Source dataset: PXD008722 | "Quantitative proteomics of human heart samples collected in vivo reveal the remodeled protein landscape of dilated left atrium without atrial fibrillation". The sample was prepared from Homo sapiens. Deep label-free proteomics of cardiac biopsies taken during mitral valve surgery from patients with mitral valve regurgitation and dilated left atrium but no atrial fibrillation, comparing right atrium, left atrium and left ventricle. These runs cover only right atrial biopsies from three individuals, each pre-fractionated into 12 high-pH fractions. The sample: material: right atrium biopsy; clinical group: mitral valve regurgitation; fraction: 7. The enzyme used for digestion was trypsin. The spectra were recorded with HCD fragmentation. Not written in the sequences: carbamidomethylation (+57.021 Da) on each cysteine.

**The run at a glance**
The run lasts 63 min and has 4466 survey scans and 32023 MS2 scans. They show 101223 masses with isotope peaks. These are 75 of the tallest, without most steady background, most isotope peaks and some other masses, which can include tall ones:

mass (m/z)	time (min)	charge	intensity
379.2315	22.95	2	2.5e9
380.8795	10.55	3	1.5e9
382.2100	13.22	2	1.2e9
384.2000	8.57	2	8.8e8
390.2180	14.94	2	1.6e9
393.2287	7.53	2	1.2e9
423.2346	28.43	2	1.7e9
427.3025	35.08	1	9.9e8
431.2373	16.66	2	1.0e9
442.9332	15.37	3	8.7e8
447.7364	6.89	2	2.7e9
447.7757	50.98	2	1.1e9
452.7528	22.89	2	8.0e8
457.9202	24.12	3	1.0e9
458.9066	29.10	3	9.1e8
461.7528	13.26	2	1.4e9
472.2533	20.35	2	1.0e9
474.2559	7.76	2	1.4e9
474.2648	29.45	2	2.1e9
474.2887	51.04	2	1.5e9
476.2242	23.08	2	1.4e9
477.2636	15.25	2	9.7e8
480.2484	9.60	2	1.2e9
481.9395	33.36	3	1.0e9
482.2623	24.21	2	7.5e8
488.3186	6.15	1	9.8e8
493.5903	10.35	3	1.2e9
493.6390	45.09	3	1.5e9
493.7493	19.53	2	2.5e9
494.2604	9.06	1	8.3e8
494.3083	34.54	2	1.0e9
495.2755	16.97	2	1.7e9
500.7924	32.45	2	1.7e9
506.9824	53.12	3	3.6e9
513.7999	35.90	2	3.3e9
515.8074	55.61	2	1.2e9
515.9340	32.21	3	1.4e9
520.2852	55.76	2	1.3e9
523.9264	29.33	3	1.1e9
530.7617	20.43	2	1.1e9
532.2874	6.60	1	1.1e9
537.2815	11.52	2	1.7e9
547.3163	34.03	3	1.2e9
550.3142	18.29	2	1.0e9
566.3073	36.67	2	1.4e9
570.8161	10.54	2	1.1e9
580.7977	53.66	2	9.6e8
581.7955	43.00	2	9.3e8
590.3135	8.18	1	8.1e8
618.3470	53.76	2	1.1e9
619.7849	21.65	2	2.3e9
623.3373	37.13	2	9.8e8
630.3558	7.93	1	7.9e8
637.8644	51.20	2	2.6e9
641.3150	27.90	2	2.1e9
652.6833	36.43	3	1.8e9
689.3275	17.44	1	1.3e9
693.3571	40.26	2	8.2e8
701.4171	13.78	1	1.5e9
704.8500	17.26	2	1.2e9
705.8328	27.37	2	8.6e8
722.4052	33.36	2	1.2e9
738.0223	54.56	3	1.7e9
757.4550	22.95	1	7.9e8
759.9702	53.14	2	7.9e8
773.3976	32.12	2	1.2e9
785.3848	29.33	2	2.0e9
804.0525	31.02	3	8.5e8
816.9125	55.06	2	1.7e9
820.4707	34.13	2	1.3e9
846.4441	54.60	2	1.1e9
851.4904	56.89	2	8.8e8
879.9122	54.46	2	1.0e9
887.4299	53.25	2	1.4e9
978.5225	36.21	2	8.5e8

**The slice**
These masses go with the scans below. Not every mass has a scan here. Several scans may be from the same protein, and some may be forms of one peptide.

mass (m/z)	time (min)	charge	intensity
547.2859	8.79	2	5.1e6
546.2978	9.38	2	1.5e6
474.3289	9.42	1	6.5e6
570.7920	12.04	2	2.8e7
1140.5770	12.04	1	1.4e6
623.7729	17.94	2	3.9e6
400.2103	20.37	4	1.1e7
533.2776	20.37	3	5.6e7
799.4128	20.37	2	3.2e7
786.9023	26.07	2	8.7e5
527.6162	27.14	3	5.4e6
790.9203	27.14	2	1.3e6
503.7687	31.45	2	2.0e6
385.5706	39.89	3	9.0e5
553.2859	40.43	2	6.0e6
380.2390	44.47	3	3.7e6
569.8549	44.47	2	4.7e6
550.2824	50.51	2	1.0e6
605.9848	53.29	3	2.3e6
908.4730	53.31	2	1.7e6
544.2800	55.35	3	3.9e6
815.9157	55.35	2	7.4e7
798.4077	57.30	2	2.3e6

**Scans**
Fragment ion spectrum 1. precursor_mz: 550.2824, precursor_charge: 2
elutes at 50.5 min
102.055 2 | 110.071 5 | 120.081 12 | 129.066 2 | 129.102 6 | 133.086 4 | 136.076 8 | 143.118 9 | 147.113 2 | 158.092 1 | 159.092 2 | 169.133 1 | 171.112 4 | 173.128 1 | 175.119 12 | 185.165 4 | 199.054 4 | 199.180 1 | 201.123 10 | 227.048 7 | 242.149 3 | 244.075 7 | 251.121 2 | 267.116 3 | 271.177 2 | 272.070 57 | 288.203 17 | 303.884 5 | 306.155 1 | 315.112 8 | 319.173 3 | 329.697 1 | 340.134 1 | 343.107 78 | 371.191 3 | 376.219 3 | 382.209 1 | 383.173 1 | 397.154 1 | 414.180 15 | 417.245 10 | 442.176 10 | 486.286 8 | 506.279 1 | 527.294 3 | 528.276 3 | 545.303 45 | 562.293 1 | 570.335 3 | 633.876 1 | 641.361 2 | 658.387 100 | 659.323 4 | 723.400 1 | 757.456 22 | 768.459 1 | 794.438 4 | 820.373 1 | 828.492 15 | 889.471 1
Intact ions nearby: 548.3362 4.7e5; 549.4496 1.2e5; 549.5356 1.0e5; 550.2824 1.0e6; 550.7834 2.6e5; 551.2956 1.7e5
Peptide candidates:
  CQ[-17.0265]AVIQELR, 90%
From: Cx9C motif-containing protein 4 (CMC4, P56277)
Fragment annotation: E immonium (102.055), internal AV-CO (143.118), y1-NH3 (158.092), internal AV (171.112), y1 (175.119), internal IQ (242.149), a2 (244.075), y2-NH3 (271.177), b2 (272.070), y2 (288.203), a3 (315.112), y5 2+ (329.697), b3 (343.107), internal IQE (371.191), a4 (414.180), y3 (417.245), b4 (442.176), y4-H2O (527.294), y4-NH3 (528.276), y4 (545.303), y5-NH3 (641.361), y5 (658.387), y6 (757.456), y7 (828.492)

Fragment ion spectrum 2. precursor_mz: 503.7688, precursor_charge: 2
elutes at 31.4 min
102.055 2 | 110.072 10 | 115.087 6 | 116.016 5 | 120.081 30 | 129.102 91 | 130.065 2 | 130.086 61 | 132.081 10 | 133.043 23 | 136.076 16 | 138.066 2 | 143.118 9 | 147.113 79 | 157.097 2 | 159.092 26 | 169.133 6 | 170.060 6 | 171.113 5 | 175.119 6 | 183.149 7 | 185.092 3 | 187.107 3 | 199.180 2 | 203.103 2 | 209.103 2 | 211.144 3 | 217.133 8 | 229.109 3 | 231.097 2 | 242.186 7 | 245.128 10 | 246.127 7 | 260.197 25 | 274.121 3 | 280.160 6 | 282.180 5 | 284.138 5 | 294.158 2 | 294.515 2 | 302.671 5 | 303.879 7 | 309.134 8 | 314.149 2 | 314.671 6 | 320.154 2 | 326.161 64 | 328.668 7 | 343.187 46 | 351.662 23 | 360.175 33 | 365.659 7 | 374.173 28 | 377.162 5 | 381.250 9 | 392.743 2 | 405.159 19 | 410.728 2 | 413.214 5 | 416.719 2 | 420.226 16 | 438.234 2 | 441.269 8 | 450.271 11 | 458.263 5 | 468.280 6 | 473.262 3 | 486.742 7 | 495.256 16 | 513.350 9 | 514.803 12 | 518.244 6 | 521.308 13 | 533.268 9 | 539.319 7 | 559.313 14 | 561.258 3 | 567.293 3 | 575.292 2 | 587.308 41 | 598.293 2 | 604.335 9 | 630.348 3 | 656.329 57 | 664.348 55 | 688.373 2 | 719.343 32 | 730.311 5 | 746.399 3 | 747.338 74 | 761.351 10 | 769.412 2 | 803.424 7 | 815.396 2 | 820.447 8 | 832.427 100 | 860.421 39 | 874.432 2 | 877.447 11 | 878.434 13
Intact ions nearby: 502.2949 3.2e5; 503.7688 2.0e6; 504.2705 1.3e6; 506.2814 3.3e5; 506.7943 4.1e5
Peptide candidates:
  WRPFCLK, 99%
From: Protein PBDC1 (PBDC1, Q9BVG4)
Fragment annotation: F immonium (120.081), y1-H2O (129.102), y1-NH3 (130.086), C(cam) immonium (133.043), y1 (147.113), W immonium (159.092), internal PF-CO (217.133), y2-H2O (242.186), internal PF (245.128), internal CL-CO (246.127), y2 (260.197), internal CL (274.121), b4 2+ (294.158), b2-NH3 (326.161), b2 (343.187), b5-NH3 2+ (365.659), b5 2+ (374.173), internal PFC (405.159), y6 2+ (410.728), y3 (420.226), precursor-NH3 2+ (495.256), internal PFCL (518.244), a4 (559.313), internal RPFC (561.258), y4 (567.293), b4 (587.308), y5 (664.348), a5 (719.343), b5-NH3 (730.311), b5 (747.338), y6-NH3 (803.424), y6 (820.447), a6 (832.427), b6 (860.421)

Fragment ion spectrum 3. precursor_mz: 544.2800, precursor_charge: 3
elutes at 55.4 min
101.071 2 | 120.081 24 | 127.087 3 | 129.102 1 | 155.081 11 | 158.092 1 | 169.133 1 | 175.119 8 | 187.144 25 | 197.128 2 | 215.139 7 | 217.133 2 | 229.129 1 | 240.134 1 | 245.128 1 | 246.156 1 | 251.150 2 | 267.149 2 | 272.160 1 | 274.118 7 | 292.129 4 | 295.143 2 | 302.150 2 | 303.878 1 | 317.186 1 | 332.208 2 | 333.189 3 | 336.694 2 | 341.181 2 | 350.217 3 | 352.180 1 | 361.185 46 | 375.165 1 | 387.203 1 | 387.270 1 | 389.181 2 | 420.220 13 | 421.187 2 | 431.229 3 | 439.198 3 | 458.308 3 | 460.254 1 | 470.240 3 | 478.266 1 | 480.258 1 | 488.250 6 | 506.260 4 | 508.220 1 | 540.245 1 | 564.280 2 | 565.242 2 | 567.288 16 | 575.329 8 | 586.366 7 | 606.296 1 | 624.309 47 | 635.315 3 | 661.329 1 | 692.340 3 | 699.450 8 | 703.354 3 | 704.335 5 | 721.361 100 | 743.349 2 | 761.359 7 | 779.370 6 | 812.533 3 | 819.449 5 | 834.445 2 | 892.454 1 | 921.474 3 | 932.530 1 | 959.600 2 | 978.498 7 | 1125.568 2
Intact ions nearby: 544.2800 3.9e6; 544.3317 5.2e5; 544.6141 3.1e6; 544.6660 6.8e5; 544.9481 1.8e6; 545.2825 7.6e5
Peptide candidates:
  TLGSFFGSLPGFSSAR, 99%
From: Perilipin-4 (PLIN4, Q96Q06)
Fragment annotation: F immonium (120.081), internal PG-CO (127.087), internal PG (155.081), y1-NH3 (158.092), y1 (175.119), a2 (187.144), b2-H2O (197.128), b2 (215.139), y2-NH3 (229.129), y2 (246.156), internal FF-CO (267.149), b3 (272.160), internal GSF-H2O (274.118), internal GSF (292.129), internal FF (295.143), internal PGF (302.150), y3 (333.189), b4-H2O (341.181), y7-H2O 2+ (352.180), y7 2+ (361.185), internal PGFS (389.181), y4 (420.220), internal GSFF (439.198), a5 (478.266), b5-H2O (488.250), b5 (506.260), y5 (567.288), y6-H2O (606.296), y6 (624.309), b6-H2O (635.315), b7-H2O (692.340), y7-H2O (703.354), y7-NH3 (704.335), y7 (721.361), b8-H2O (779.370), y8 (834.445), b9-H2O (892.454), y9 (921.474), y10 (978.498), y11 (1125.568)
Further peaks fit a co-eluting peptide: HLVPGAPFLLQALVR [z=3] - b2 (251.150), b3 (350.217), y3 (387.270), y4 (458.308), b6 (575.329), y5 (586.366), y6 (699.450), y7 (812.533), b8 (819.449), b9 (932.530), y8 (959.600)

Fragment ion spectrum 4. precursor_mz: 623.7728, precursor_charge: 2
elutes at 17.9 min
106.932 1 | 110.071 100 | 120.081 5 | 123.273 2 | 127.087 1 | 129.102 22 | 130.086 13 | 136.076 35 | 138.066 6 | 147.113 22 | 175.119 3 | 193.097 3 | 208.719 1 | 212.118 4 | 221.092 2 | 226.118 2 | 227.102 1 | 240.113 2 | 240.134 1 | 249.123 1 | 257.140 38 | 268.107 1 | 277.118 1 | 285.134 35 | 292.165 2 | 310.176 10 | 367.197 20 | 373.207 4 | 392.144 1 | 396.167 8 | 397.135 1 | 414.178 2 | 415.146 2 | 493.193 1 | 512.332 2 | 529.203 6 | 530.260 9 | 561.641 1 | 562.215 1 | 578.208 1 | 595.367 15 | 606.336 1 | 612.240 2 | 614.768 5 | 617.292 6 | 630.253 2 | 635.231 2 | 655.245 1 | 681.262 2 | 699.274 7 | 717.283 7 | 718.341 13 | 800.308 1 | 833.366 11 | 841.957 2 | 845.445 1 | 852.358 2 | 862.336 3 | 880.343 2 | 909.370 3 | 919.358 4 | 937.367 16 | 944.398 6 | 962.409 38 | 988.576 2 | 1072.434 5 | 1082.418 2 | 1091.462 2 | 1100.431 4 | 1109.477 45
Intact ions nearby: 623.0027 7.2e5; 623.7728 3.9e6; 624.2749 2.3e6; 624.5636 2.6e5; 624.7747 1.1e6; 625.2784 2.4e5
Peptide candidates:
  HFEDTSYGYK, 99%
From: Isoform T1 of Sestrin-1 (SESN1, Q9Y6P5-2) (or a close relative)
Fragment annotation: H immonium (110.071), F immonium (120.081), y1-H2O (129.102), y1-NH3 (130.086), Y immonium (136.076), y1 (147.113), internal YG-CO (193.097), internal YG (221.092), internal FE-CO (249.123), a2 (257.140), internal FE (277.118), b2 (285.134), y2-H2O (292.165), y2 (310.176), y3 (367.197), internal FED (392.144), b3-H2O (396.167), b3 (414.178), internal FEDT (493.193), b4 (529.203), y4 (530.260), b5-H2O (612.240), precursor-H2O 2+ (614.768), y5 (617.292), b5 (630.253), b6-H2O (699.274), b6 (717.283), y6 (718.341), y7 (833.366), b7-H2O (862.336), b7 (880.343), a8 (909.370), b8-H2O (919.358), b8 (937.367), y8-H2O (944.398), y8 (962.409), a9 (1072.434), b9-H2O (1082.418), y9-H2O (1091.462), b9 (1100.431), y9 (1109.477)

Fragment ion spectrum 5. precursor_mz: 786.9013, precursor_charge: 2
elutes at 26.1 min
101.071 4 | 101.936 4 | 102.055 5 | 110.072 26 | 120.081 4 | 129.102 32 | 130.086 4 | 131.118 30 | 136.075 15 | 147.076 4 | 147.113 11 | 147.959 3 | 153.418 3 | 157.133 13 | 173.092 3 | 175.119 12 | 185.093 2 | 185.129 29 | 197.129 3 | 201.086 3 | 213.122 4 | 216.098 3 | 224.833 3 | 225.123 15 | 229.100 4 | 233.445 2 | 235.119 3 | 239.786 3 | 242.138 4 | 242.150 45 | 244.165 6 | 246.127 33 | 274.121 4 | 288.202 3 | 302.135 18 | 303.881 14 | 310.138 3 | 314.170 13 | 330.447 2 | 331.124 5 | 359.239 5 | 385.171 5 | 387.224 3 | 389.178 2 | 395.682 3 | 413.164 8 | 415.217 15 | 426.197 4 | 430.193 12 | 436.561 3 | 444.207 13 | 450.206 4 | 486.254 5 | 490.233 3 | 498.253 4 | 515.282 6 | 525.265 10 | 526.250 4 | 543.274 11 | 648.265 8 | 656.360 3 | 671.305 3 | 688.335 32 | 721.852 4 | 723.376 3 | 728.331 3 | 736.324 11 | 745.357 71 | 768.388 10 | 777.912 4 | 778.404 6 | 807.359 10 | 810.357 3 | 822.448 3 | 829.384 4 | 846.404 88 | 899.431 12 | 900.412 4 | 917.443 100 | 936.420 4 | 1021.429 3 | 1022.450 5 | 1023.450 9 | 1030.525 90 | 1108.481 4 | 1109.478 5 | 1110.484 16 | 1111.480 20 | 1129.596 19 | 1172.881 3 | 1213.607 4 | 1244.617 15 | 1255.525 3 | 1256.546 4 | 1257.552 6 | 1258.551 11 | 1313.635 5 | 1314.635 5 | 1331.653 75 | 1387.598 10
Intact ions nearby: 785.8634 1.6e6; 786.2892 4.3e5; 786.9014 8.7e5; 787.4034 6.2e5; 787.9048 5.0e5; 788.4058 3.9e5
Peptide candidates:
  LQSDVLATGPTSNNR, 99%
From: DENN domain-containing protein 5B (DENND5B, Q6ZUT9)
Fragment annotation: Q immonium (101.071), internal LA-CO (157.133), internal AT (173.092), y1 (175.119), internal LA (185.129), internal QS (216.098), b2-NH3 (225.123), b2 (242.150), internal SDV (302.135), internal QSD (331.124), internal SDVL (415.217), b4-H2O (426.197), internal QSDV (430.193), b4 (444.207), y4 (490.233), a5 (515.282), b5-H2O (525.265), b5-NH3 (526.250), b5 (543.274), b6 (656.360), y6-NH3 (671.305), y6 (688.335), y14-NH3 2+ (721.852), y7-NH3 (728.331), y7 (745.357), y8-NH3 (829.384), y8 (846.404), y9-H2O (899.431), y9-NH3 (900.412), y9 (917.443), y10 (1030.525), y11 (1129.596), y12 (1244.617), y13-H2O (1313.635), y13-NH3 (1314.635), y13 (1331.653)

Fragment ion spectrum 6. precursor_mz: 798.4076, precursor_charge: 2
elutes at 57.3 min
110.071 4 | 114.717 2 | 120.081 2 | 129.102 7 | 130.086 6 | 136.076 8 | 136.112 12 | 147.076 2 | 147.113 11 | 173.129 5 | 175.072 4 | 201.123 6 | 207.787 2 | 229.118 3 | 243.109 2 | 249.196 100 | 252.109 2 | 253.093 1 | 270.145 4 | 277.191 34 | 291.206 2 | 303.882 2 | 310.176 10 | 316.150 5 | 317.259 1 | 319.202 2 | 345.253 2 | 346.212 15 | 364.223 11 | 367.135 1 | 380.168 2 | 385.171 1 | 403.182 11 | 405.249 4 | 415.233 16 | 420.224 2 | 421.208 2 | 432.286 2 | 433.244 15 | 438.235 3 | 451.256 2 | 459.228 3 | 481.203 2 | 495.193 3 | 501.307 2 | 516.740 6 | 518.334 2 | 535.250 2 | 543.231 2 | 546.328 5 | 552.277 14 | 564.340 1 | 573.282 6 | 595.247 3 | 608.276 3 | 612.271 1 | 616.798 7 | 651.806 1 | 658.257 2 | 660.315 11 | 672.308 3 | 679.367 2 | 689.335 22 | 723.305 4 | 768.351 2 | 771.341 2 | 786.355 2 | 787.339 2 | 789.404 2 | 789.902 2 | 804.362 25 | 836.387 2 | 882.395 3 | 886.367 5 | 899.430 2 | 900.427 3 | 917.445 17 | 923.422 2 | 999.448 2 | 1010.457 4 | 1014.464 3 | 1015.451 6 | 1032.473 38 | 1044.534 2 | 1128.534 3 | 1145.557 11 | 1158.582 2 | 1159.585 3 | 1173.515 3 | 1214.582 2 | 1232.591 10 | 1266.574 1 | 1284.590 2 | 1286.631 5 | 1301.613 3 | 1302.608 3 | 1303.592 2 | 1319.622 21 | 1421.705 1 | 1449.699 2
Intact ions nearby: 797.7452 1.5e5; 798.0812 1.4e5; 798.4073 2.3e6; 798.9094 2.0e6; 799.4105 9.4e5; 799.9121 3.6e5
Peptide candidates: no peptide assigned

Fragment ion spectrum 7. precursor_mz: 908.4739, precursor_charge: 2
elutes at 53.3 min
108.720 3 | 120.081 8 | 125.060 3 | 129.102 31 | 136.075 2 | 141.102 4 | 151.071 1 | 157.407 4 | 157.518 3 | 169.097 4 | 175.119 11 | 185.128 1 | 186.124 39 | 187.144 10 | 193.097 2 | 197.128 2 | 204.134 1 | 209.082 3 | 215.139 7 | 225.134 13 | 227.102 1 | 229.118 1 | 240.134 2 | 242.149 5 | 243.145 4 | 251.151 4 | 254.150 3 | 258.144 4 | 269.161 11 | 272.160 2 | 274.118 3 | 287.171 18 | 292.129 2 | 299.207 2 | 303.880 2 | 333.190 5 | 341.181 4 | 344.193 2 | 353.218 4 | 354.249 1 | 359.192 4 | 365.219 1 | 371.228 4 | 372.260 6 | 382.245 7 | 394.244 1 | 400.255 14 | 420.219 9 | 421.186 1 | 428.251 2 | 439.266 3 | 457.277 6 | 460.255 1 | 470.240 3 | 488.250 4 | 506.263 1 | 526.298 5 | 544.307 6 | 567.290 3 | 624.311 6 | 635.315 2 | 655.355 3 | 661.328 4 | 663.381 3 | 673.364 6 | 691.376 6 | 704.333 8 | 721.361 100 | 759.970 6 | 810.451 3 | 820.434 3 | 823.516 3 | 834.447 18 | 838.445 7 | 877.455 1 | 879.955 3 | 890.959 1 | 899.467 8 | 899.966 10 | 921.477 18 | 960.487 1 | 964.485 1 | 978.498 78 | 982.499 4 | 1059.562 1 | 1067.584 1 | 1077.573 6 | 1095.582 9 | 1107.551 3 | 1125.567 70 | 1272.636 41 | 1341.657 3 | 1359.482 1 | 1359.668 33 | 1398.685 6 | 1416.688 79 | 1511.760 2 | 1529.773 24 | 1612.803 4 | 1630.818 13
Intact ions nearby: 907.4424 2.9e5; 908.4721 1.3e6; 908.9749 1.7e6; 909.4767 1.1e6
Relative to scan 3, this peptide measures about 185.12 Da heavier. The peaks in common include scan 3's y4, y5, y6, y7, y8, y9, y10 and y11. Moved by the same mass: scan 3's b2 to 400.255 (b4 here), b3 to 457.277 (b5 here), b5 to 691.376 (b7 here).
Peptide candidates:
  GKTLGSFFGSLPGFSSAR, 99%
From: Perilipin-4 (PLIN4, Q96Q06)
Fragment annotation: F immonium (120.081), b2-NH3 (169.097), y1 (175.119), b2 (186.124), internal TL-CO (187.144), internal TL-H2O (197.128), internal TL (215.139), internal LGS-H2O (240.134), internal TLG-H2O (254.150), internal LGS (258.144), b3-H2O (269.161), internal TLG (272.160), internal GSF-H2O (274.118), b3 (287.171), internal GSF (292.129), y3 (333.190), internal TLGS (359.192), a4 (372.260), b4-H2O (382.245), b4 (400.255), y4 (420.219), b5-H2O (439.266), b5 (457.277), b6-H2O (526.298), b6 (544.307), y5 (567.290), y6 (624.311), a7 (663.381), b7-H2O (673.364), b7 (691.376), y7-NH3 (704.333), y7 (721.361), a8 (810.451), b8-H2O (820.434), y8 (834.447), b8 (838.445), b9-H2O (877.455), y17 2+ (879.955), precursor-H2O 2+ (899.467), precursor-NH3 2+ (899.966), y9 (921.477), y10-H2O (960.487), b10-H2O (964.485), y10 (978.498), b10 (982.499), a11 (1067.584), b11-H2O (1077.573), b11 (1095.582), y11-H2O (1107.551), y11 (1125.567), y12 (1272.636), y13-H2O (1341.657), y13 (1359.668), y14-H2O (1398.685), y14 (1416.688), y15-H2O (1511.760), y15 (1529.773), y16-H2O (1612.803), y16 (1630.818)

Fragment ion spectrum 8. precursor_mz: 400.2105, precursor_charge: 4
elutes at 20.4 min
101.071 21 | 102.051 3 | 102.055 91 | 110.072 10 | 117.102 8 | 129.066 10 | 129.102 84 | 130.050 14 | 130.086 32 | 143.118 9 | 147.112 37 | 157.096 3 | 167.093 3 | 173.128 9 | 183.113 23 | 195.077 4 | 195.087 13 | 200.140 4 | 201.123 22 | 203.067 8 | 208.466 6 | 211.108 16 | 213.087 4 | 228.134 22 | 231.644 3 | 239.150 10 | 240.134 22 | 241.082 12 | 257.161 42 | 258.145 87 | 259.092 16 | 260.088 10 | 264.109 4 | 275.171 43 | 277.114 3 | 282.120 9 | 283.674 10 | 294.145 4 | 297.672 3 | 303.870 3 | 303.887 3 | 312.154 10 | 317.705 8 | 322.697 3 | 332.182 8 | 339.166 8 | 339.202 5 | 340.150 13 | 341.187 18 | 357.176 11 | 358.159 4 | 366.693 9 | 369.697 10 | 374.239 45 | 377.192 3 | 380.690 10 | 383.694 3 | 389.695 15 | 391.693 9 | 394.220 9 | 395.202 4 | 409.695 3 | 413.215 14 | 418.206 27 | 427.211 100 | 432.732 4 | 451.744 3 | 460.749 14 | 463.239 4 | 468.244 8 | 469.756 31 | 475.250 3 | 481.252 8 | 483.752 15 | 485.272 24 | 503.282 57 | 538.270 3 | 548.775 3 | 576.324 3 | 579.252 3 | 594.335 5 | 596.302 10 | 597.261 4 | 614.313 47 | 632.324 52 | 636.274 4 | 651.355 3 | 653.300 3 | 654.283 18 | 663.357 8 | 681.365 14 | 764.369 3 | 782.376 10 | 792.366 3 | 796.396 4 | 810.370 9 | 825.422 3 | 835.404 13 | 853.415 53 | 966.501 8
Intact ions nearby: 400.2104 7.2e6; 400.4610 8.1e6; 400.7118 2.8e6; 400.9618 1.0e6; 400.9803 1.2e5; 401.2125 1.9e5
Peptide candidates:
  AKGHSLSDGLEEVQK, 99%
From: Metaxin-2 (MTX2, O75431)
Fragment annotation: Q immonium (101.071), E immonium (102.055), H immonium (110.072), y1-H2O (129.102), y1-NH3 (130.086), y1 (147.112), internal GH-CO (167.093), internal SL-CO (173.128), b2-NH3 (183.113), internal GH (195.087), b2 (200.140), internal SL (201.123), internal SD (203.067), internal VQ (228.134), b3-H2O (239.150), b3-NH3 (240.134), internal EE-H2O (241.082), b3 (257.161), y2-NH3 (258.145), internal EE (259.092), internal SDG (260.088), internal GHS-H2O (264.109), y2 (275.171), internal GHS (282.120), b6 2+ (297.672), b7-H2O 2+ (332.182), internal EVQ-H2O (339.166), internal EEV-H2O (340.150), b7 2+ (341.187), internal EVQ (357.176), internal EEV (358.159), y3 (374.239), b4-NH3 (377.192), b8-H2O 2+ (389.695), b4 (394.220), internal GHSL (395.202), b9-H2O 2+ (418.206), b9 2+ (427.211), b5-H2O (463.239), b5 (481.252), b10 2+ (483.752), y4-H2O (485.272), y4 (503.282), b6-H2O (576.324), b6 (594.335), y5-H2O (614.313), y5 (632.324), b7-H2O (663.357), b7 (681.365), b8 (796.396), a9 (825.422), b9-H2O (835.404), b9 (853.415), b10 (966.501)

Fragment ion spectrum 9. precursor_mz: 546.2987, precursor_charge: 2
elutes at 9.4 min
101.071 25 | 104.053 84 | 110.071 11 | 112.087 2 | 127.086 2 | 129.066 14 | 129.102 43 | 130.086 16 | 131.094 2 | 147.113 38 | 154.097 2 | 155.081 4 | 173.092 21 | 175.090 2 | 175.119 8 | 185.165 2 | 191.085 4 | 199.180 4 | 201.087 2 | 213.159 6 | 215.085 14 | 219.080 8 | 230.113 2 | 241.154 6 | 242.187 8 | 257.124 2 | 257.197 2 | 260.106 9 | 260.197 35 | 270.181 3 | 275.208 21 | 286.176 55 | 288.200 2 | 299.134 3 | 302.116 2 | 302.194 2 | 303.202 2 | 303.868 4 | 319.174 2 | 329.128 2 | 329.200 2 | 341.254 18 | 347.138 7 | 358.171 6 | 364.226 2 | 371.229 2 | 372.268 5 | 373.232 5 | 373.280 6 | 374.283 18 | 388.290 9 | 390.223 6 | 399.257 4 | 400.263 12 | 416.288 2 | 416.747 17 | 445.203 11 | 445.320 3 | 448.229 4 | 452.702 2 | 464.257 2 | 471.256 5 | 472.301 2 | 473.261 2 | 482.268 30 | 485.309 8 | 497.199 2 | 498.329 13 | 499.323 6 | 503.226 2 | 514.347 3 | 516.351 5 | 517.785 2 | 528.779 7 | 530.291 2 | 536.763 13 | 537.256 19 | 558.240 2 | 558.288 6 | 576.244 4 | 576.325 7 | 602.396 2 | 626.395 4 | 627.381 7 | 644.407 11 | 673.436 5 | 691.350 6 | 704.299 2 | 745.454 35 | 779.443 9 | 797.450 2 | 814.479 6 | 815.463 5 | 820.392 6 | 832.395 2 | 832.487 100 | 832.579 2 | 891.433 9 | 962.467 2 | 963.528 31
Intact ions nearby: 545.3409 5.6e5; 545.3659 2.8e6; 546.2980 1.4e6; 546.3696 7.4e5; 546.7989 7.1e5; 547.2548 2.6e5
Peptide candidates:
  GAMSTQQIKK, 99%
From: Alanine--tRNA ligase, cytoplasmic (AARS1, P49588)
Fragment annotation: a2 (101.071), M immonium (104.053), b2 (129.066), y1-H2O (129.102), y1-NH3 (130.086), y1 (147.113), internal MS-CO (191.085), internal MS (219.080), internal TQ (230.113), internal IK (242.187), internal QQ (257.124), y2-H2O (257.197), b3 (260.106), y2 (275.208), b4-H2O (329.128), b4 (347.138), internal TQQ (358.171), y6-H2O 2+ (364.226), y6 2+ (373.232), y3 (388.290), y7 2+ (416.747), internal STQQ (445.203), internal TQQI (471.256), y8-H2O 2+ (473.261), y8 2+ (482.268), y4-NH3 (499.323), y4 (516.351), y9 2+ (517.785), b6 (576.244), y5-NH3 (627.381), y5 (644.407), b7 (704.299), y6 (745.454), y7-H2O (814.479), y7-NH3 (815.463), y7 (832.487), y8 (963.528)

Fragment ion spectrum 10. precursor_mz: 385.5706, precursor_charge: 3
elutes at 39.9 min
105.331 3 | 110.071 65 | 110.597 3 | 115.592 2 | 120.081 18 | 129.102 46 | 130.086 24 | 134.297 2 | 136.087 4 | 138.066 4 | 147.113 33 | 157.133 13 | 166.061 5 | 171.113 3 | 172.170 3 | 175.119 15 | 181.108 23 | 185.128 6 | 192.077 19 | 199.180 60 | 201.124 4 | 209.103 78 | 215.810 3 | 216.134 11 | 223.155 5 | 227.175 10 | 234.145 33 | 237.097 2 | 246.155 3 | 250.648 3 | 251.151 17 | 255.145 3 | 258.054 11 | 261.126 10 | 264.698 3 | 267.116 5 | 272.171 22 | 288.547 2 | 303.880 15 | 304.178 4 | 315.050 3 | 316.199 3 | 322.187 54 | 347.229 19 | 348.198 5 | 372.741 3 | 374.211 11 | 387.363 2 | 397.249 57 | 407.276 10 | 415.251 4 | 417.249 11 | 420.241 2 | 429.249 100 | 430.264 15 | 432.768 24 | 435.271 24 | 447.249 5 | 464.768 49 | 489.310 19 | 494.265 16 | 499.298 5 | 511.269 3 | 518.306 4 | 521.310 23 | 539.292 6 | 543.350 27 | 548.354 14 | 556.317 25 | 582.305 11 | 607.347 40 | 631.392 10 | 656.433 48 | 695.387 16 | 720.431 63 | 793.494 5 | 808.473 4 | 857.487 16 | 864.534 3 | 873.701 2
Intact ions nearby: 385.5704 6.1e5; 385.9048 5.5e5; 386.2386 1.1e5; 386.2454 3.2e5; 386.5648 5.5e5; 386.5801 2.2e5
Peptide candidates:
  LLAHLLM[+15.9949]LSK, 99%
From: Isoform T1 of Sestrin-1 (SESN1, Q9Y6P5-2)
Fragment annotation: H immonium (110.071), y1-H2O (129.102), y1-NH3 (130.086), y1 (147.113), internal LA-CO (157.133), internal AH-CO (181.108), internal LA (185.128), a2 (199.180), internal LS (201.124), internal AH (209.103), y2-H2O (216.134), internal HL-CO (223.155), b2 (227.175), y2 (234.145), internal HL (251.151), internal LM[+15.9949] (261.126), y5 2+ (304.178), internal LAH (322.187), y3 (347.229), internal LLM[+15.9949] (374.211), y7-CH4SO 2+ (397.249), a4 (407.276), y7-H2O 2+ (420.241), y7 2+ (429.249), y4-CH4SO (430.264), y8-CH4SO 2+ (432.768), b4 (435.271), y8 2+ (464.768), y9-CH4SO 2+ (489.310), y4 (494.265), internal HLLM[+15.9949] (511.269), y9 2+ (521.310), y5-CH4SO (543.350), b5 (548.354), y5 (607.347), y6-CH4SO (656.433), y6 (720.431), y7-CH4SO (793.494), b7 (808.473), y7 (857.487), y8-CH4SO (864.534)

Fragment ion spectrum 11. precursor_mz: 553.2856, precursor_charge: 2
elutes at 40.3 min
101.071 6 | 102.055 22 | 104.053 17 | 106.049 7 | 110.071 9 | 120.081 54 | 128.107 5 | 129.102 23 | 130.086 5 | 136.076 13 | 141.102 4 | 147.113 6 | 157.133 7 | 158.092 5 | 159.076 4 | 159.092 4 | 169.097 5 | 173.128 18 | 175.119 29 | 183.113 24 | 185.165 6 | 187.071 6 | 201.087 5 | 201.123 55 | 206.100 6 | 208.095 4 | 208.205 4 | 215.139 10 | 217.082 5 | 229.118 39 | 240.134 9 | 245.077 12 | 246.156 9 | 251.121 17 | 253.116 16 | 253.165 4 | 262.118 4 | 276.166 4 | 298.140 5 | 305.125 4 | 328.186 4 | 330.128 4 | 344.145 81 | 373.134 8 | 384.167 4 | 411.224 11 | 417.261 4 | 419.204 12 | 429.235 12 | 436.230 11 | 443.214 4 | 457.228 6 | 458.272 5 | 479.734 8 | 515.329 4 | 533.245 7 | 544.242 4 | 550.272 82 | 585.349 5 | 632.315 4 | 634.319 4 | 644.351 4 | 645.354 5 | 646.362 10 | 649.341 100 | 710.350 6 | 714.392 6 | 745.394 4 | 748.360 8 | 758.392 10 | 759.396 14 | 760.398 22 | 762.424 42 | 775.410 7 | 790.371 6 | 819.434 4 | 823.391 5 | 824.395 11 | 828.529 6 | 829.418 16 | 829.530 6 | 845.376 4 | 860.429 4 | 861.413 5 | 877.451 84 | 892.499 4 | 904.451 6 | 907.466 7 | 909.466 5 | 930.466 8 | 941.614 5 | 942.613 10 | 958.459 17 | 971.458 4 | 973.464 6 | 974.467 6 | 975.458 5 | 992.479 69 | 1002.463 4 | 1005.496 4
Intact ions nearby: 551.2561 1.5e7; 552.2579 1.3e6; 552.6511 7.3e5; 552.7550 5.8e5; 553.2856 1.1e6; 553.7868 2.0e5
Peptide candidates: unidentified

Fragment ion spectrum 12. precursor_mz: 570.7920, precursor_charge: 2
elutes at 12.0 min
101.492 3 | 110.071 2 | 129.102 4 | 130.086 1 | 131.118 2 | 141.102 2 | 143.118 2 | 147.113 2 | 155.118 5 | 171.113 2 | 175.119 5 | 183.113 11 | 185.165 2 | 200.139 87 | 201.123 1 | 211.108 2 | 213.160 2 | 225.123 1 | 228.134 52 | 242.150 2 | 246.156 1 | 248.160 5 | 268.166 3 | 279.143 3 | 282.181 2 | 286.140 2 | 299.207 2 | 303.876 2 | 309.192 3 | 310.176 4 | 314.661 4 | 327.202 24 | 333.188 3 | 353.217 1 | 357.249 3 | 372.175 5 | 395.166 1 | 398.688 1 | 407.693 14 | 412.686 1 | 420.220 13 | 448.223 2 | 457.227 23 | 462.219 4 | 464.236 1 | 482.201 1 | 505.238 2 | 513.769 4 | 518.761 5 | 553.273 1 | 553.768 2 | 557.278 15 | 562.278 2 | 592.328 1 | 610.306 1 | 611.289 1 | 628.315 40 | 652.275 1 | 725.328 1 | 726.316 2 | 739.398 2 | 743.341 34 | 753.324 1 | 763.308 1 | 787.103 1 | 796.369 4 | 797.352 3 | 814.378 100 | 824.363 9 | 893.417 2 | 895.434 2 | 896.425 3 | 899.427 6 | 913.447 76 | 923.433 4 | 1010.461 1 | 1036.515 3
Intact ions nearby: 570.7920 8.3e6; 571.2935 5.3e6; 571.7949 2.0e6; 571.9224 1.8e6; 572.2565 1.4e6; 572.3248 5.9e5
Peptide candidates:
  NLVAN[+0.9840]AHSSAR, 99%
From: Perilipin-4 (PLIN4, Q96Q06)
Fragment annotation: H immonium (110.071), internal VA-CO (143.118), internal VA (171.113), y1 (175.119), internal LV-CO (185.165), a2 (200.139), b2-NH3 (211.108), internal LV (213.160), b2 (228.134), y2 (246.156), y5 2+ (279.143), internal VAN[+0.9840] (286.140), a3 (299.207), b3-H2O (309.192), b3-NH3 (310.176), y6 2+ (314.661), b3 (327.202), y3 (333.188), y7 2+ (372.175), internal AN[+0.9840]AH (395.166), y8-H2O 2+ (398.688), y8 2+ (407.693), y4 (420.220), y9 2+ (457.227), y10 2+ (513.769), y5 (557.278), precursor-NH3 2+ (562.278), y6-H2O (610.306), y6-NH3 (611.289), y6 (628.315), y7-H2O (725.328), y7-NH3 (726.316), y7 (743.341), y8-H2O (796.369), y8-NH3 (797.352), y8 (814.378), b9 (895.434), y9-NH3 (896.425), y9 (913.447)

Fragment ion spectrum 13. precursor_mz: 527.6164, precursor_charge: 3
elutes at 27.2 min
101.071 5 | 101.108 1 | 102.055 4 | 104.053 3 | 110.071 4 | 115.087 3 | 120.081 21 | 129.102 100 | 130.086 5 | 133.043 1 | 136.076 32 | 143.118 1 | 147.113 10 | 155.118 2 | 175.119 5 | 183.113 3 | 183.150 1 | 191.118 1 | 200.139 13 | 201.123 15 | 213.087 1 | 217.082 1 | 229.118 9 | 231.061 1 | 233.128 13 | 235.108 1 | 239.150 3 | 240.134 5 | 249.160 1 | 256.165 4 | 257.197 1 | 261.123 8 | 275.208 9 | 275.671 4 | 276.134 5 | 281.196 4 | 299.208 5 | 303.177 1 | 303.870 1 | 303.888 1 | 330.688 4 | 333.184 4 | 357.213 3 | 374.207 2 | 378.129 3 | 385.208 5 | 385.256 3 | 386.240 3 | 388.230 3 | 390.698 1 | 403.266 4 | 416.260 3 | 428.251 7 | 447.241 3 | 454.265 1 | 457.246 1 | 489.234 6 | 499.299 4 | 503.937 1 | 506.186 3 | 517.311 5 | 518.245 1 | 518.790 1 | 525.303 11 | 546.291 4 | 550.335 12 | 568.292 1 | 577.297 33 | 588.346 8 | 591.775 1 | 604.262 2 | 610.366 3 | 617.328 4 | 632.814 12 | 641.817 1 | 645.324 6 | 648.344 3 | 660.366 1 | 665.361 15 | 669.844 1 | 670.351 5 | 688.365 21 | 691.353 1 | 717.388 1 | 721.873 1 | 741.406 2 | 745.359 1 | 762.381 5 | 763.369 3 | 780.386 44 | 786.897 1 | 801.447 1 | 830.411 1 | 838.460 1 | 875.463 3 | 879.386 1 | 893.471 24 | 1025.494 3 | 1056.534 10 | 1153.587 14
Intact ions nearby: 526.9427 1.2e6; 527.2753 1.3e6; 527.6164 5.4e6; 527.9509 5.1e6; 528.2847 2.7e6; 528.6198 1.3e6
Peptide candidates:
  AKVQ[+0.9840]PYLDDFQKK, 99%
From: Apolipoprotein A-I (APOA1, P02647)
Fragment annotation: Q immonium (101.071), K immonium (101.108), F immonium (120.081), y1-H2O (129.102), y1-NH3 (130.086), Y immonium (136.076), y1 (147.113), b2-NH3 (183.113), b2 (200.139), internal VQ[+0.9840]-CO (201.123), internal VQ[+0.9840] (229.118), internal DD (231.061), internal PY-CO (233.128), y2-H2O (257.197), internal PY (261.123), y2 (275.208), y4 2+ (275.671), internal FQ (276.134), b3-H2O (281.196), b3 (299.208), y5 2+ (333.184), internal KVQ[+0.9840] (357.213), internal PYL (374.207), internal DDF (378.129), y3-H2O (385.256), y3-NH3 (386.240), y6 2+ (390.698), y3 (403.266), b4 (428.251), y7 2+ (447.241), internal KVQ[+0.9840]P (454.265), internal VQ[+0.9840]PY (489.234), y12 3+ (503.937), internal DDFQ (506.186), b5 (525.303), y4 (550.335), y9-H2O 2+ (568.292), y9 2+ (577.297), internal PYLDD (604.262), y10-H2O 2+ (632.814), y10 2+ (641.817), a6 (660.366), y5 (665.361), b6-H2O (670.351), b6 (688.365), y11 2+ (691.353), y6-H2O (762.381), y6 (780.386), b7 (801.447), y7-H2O (875.463), y7 (893.471), y8 (1056.534), y9 (1153.587)

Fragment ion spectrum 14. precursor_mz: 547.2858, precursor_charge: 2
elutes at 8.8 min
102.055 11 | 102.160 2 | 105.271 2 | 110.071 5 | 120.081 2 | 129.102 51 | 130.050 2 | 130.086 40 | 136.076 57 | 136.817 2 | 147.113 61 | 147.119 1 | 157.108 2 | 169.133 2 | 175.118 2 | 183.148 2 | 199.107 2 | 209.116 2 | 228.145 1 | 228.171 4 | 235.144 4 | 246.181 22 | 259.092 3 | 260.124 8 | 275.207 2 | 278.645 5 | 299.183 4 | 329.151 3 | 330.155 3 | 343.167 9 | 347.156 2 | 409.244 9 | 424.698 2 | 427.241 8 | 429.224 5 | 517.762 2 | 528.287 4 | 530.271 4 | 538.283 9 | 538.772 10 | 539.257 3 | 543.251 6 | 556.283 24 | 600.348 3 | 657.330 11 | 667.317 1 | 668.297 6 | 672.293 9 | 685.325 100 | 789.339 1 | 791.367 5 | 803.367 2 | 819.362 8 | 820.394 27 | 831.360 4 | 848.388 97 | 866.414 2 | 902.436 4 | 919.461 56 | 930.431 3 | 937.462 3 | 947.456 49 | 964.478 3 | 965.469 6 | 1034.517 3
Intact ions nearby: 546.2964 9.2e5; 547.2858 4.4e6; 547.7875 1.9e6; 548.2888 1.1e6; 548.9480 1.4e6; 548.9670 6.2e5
Peptide candidates:
  RGDVDEFKK, 99%
From: Protein FAM118B (FAM118B, Q9BPY3)
Fragment annotation: E immonium (102.055), F immonium (120.081), y1-H2O (129.102), y1-NH3 (130.086), y1 (147.113), y2 (275.207), precursor-H2O 2+ (538.283), precursor-NH3 2+ (538.772), b5 (543.251), b6 (672.293), a7 (791.367), b7 (819.362), a8 (919.461), b8-NH3 (930.431), y8 (937.462), b8 (947.456)

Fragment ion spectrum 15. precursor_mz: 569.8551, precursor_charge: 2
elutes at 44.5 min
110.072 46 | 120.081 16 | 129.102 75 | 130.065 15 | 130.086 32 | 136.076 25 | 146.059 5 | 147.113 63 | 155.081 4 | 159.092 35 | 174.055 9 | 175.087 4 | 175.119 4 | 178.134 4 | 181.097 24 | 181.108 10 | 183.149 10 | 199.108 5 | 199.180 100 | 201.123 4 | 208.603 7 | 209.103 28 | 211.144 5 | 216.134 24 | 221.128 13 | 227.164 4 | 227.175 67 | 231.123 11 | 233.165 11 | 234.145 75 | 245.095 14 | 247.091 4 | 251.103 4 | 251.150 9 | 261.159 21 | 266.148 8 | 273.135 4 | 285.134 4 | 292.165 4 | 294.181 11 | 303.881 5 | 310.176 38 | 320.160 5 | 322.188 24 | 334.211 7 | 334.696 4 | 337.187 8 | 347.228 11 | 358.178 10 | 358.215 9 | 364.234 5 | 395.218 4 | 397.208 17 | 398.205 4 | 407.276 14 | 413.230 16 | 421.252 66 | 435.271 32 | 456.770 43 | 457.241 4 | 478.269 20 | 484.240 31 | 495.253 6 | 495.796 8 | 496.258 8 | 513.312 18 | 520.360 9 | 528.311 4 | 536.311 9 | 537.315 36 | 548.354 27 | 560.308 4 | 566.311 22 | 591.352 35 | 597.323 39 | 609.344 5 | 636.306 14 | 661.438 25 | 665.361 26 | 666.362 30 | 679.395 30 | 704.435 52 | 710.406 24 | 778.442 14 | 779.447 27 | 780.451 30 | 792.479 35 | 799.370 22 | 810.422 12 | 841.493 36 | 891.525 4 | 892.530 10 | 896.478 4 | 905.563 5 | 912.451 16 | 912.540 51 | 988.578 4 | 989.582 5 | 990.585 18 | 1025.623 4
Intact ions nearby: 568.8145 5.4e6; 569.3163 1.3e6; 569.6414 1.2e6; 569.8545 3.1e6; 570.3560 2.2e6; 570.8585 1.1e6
Against scan 10, the neutral mass is about 15.99 Da lighter. Recurring here: scan 10's b2, b4, b5, y1, y2 and y3. Shifted by that mass: that scan's b7 to 792.479, y4 to 478.269, y5 to 591.352, y6 to 704.435, y7 to 841.493.
Peptide candidates:
  LLAHLLMLSK, 99%
From: Isoform T1 of Sestrin-1 (SESN1, Q9Y6P5-2)
Fragment annotation: H immonium (110.072), y1-H2O (129.102), y1-NH3 (130.086), y1 (147.113), internal AH-CO (181.108), a2 (199.180), internal LS (201.123), internal AH (209.103), y2-H2O (216.134), b2 (227.175), y2 (234.145), internal HL (251.150), internal LAH (322.188), y3 (347.228), internal LLM (358.215), internal HLL (364.234), a4 (407.276), y7 2+ (421.252), b4 (435.271), y8 2+ (456.770), y4 (478.269), y9 2+ (513.312), a5 (520.360), b5 (548.354), y5 (591.352), b6 (661.438), y6 (704.435), b7 (792.479), y7 (841.493), b8 (905.563), y8 (912.540), y9 (1025.623)

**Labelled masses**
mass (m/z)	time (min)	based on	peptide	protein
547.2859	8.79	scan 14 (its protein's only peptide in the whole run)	RGDVDEFKK	FAM118B (rests on one peptide)
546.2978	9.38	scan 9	GAMSTQQIKK	AARS1
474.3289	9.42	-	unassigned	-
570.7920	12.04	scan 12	NLVAN[+0.9840]AHSSAR	PLIN4
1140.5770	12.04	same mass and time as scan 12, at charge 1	NLVAN[+0.9840]AHSSAR	PLIN4
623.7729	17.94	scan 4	HFEDTSYGYK	SESN1 (or a close relative)
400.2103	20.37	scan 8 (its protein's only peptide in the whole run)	AKGHSLSDGLEEVQK	MTX2 (rests on one peptide)
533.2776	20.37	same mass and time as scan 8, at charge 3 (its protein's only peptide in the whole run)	AKGHSLSDGLEEVQK	MTX2 (rests on one peptide)
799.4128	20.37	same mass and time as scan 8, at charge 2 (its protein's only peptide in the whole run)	AKGHSLSDGLEEVQK	MTX2 (rests on one peptide)
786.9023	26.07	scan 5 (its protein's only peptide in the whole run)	LQSDVLATGPTSNNR	DENND5B (rests on one peptide)
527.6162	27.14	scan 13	AKVQ[+0.9840]PYLDDFQKK	APOA1
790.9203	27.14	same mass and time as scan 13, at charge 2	AKVQ[+0.9840]PYLDDFQKK	APOA1
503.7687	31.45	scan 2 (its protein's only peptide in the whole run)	WRPFCLK	PBDC1 (rests on one peptide)
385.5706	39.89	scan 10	LLAHLLM[+15.9949]LSK	SESN1
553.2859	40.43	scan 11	unassigned	-
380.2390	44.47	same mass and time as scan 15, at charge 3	LLAHLLMLSK	SESN1
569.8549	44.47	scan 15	LLAHLLMLSK	SESN1
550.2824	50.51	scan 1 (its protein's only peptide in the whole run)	CQ[-17.0265]AVIQELR	CMC4 (rests on one peptide)
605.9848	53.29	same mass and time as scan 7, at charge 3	GKTLGSFFGSLPGFSSAR	PLIN4
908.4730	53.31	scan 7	GKTLGSFFGSLPGFSSAR	PLIN4
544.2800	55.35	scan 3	TLGSFFGSLPGFSSAR	PLIN4
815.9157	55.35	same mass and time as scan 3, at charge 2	TLGSFFGSLPGFSSAR	PLIN4
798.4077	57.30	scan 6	unassigned	-

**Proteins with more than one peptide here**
- Scans 3, 7 and 12: 3 peptides of Perilipin-4 (PLIN4, Q96Q06). These scans cover residues 16-44 of its 1371 residues.
- Scans 4, 10 and 15: 2 peptides of Isoform T1 of Sestrin-1 (SESN1, Q9Y6P5-2). These scans cover residues 65-74 and 387-396 of its 551 residues. 1 of the peptides could also come from a close relative.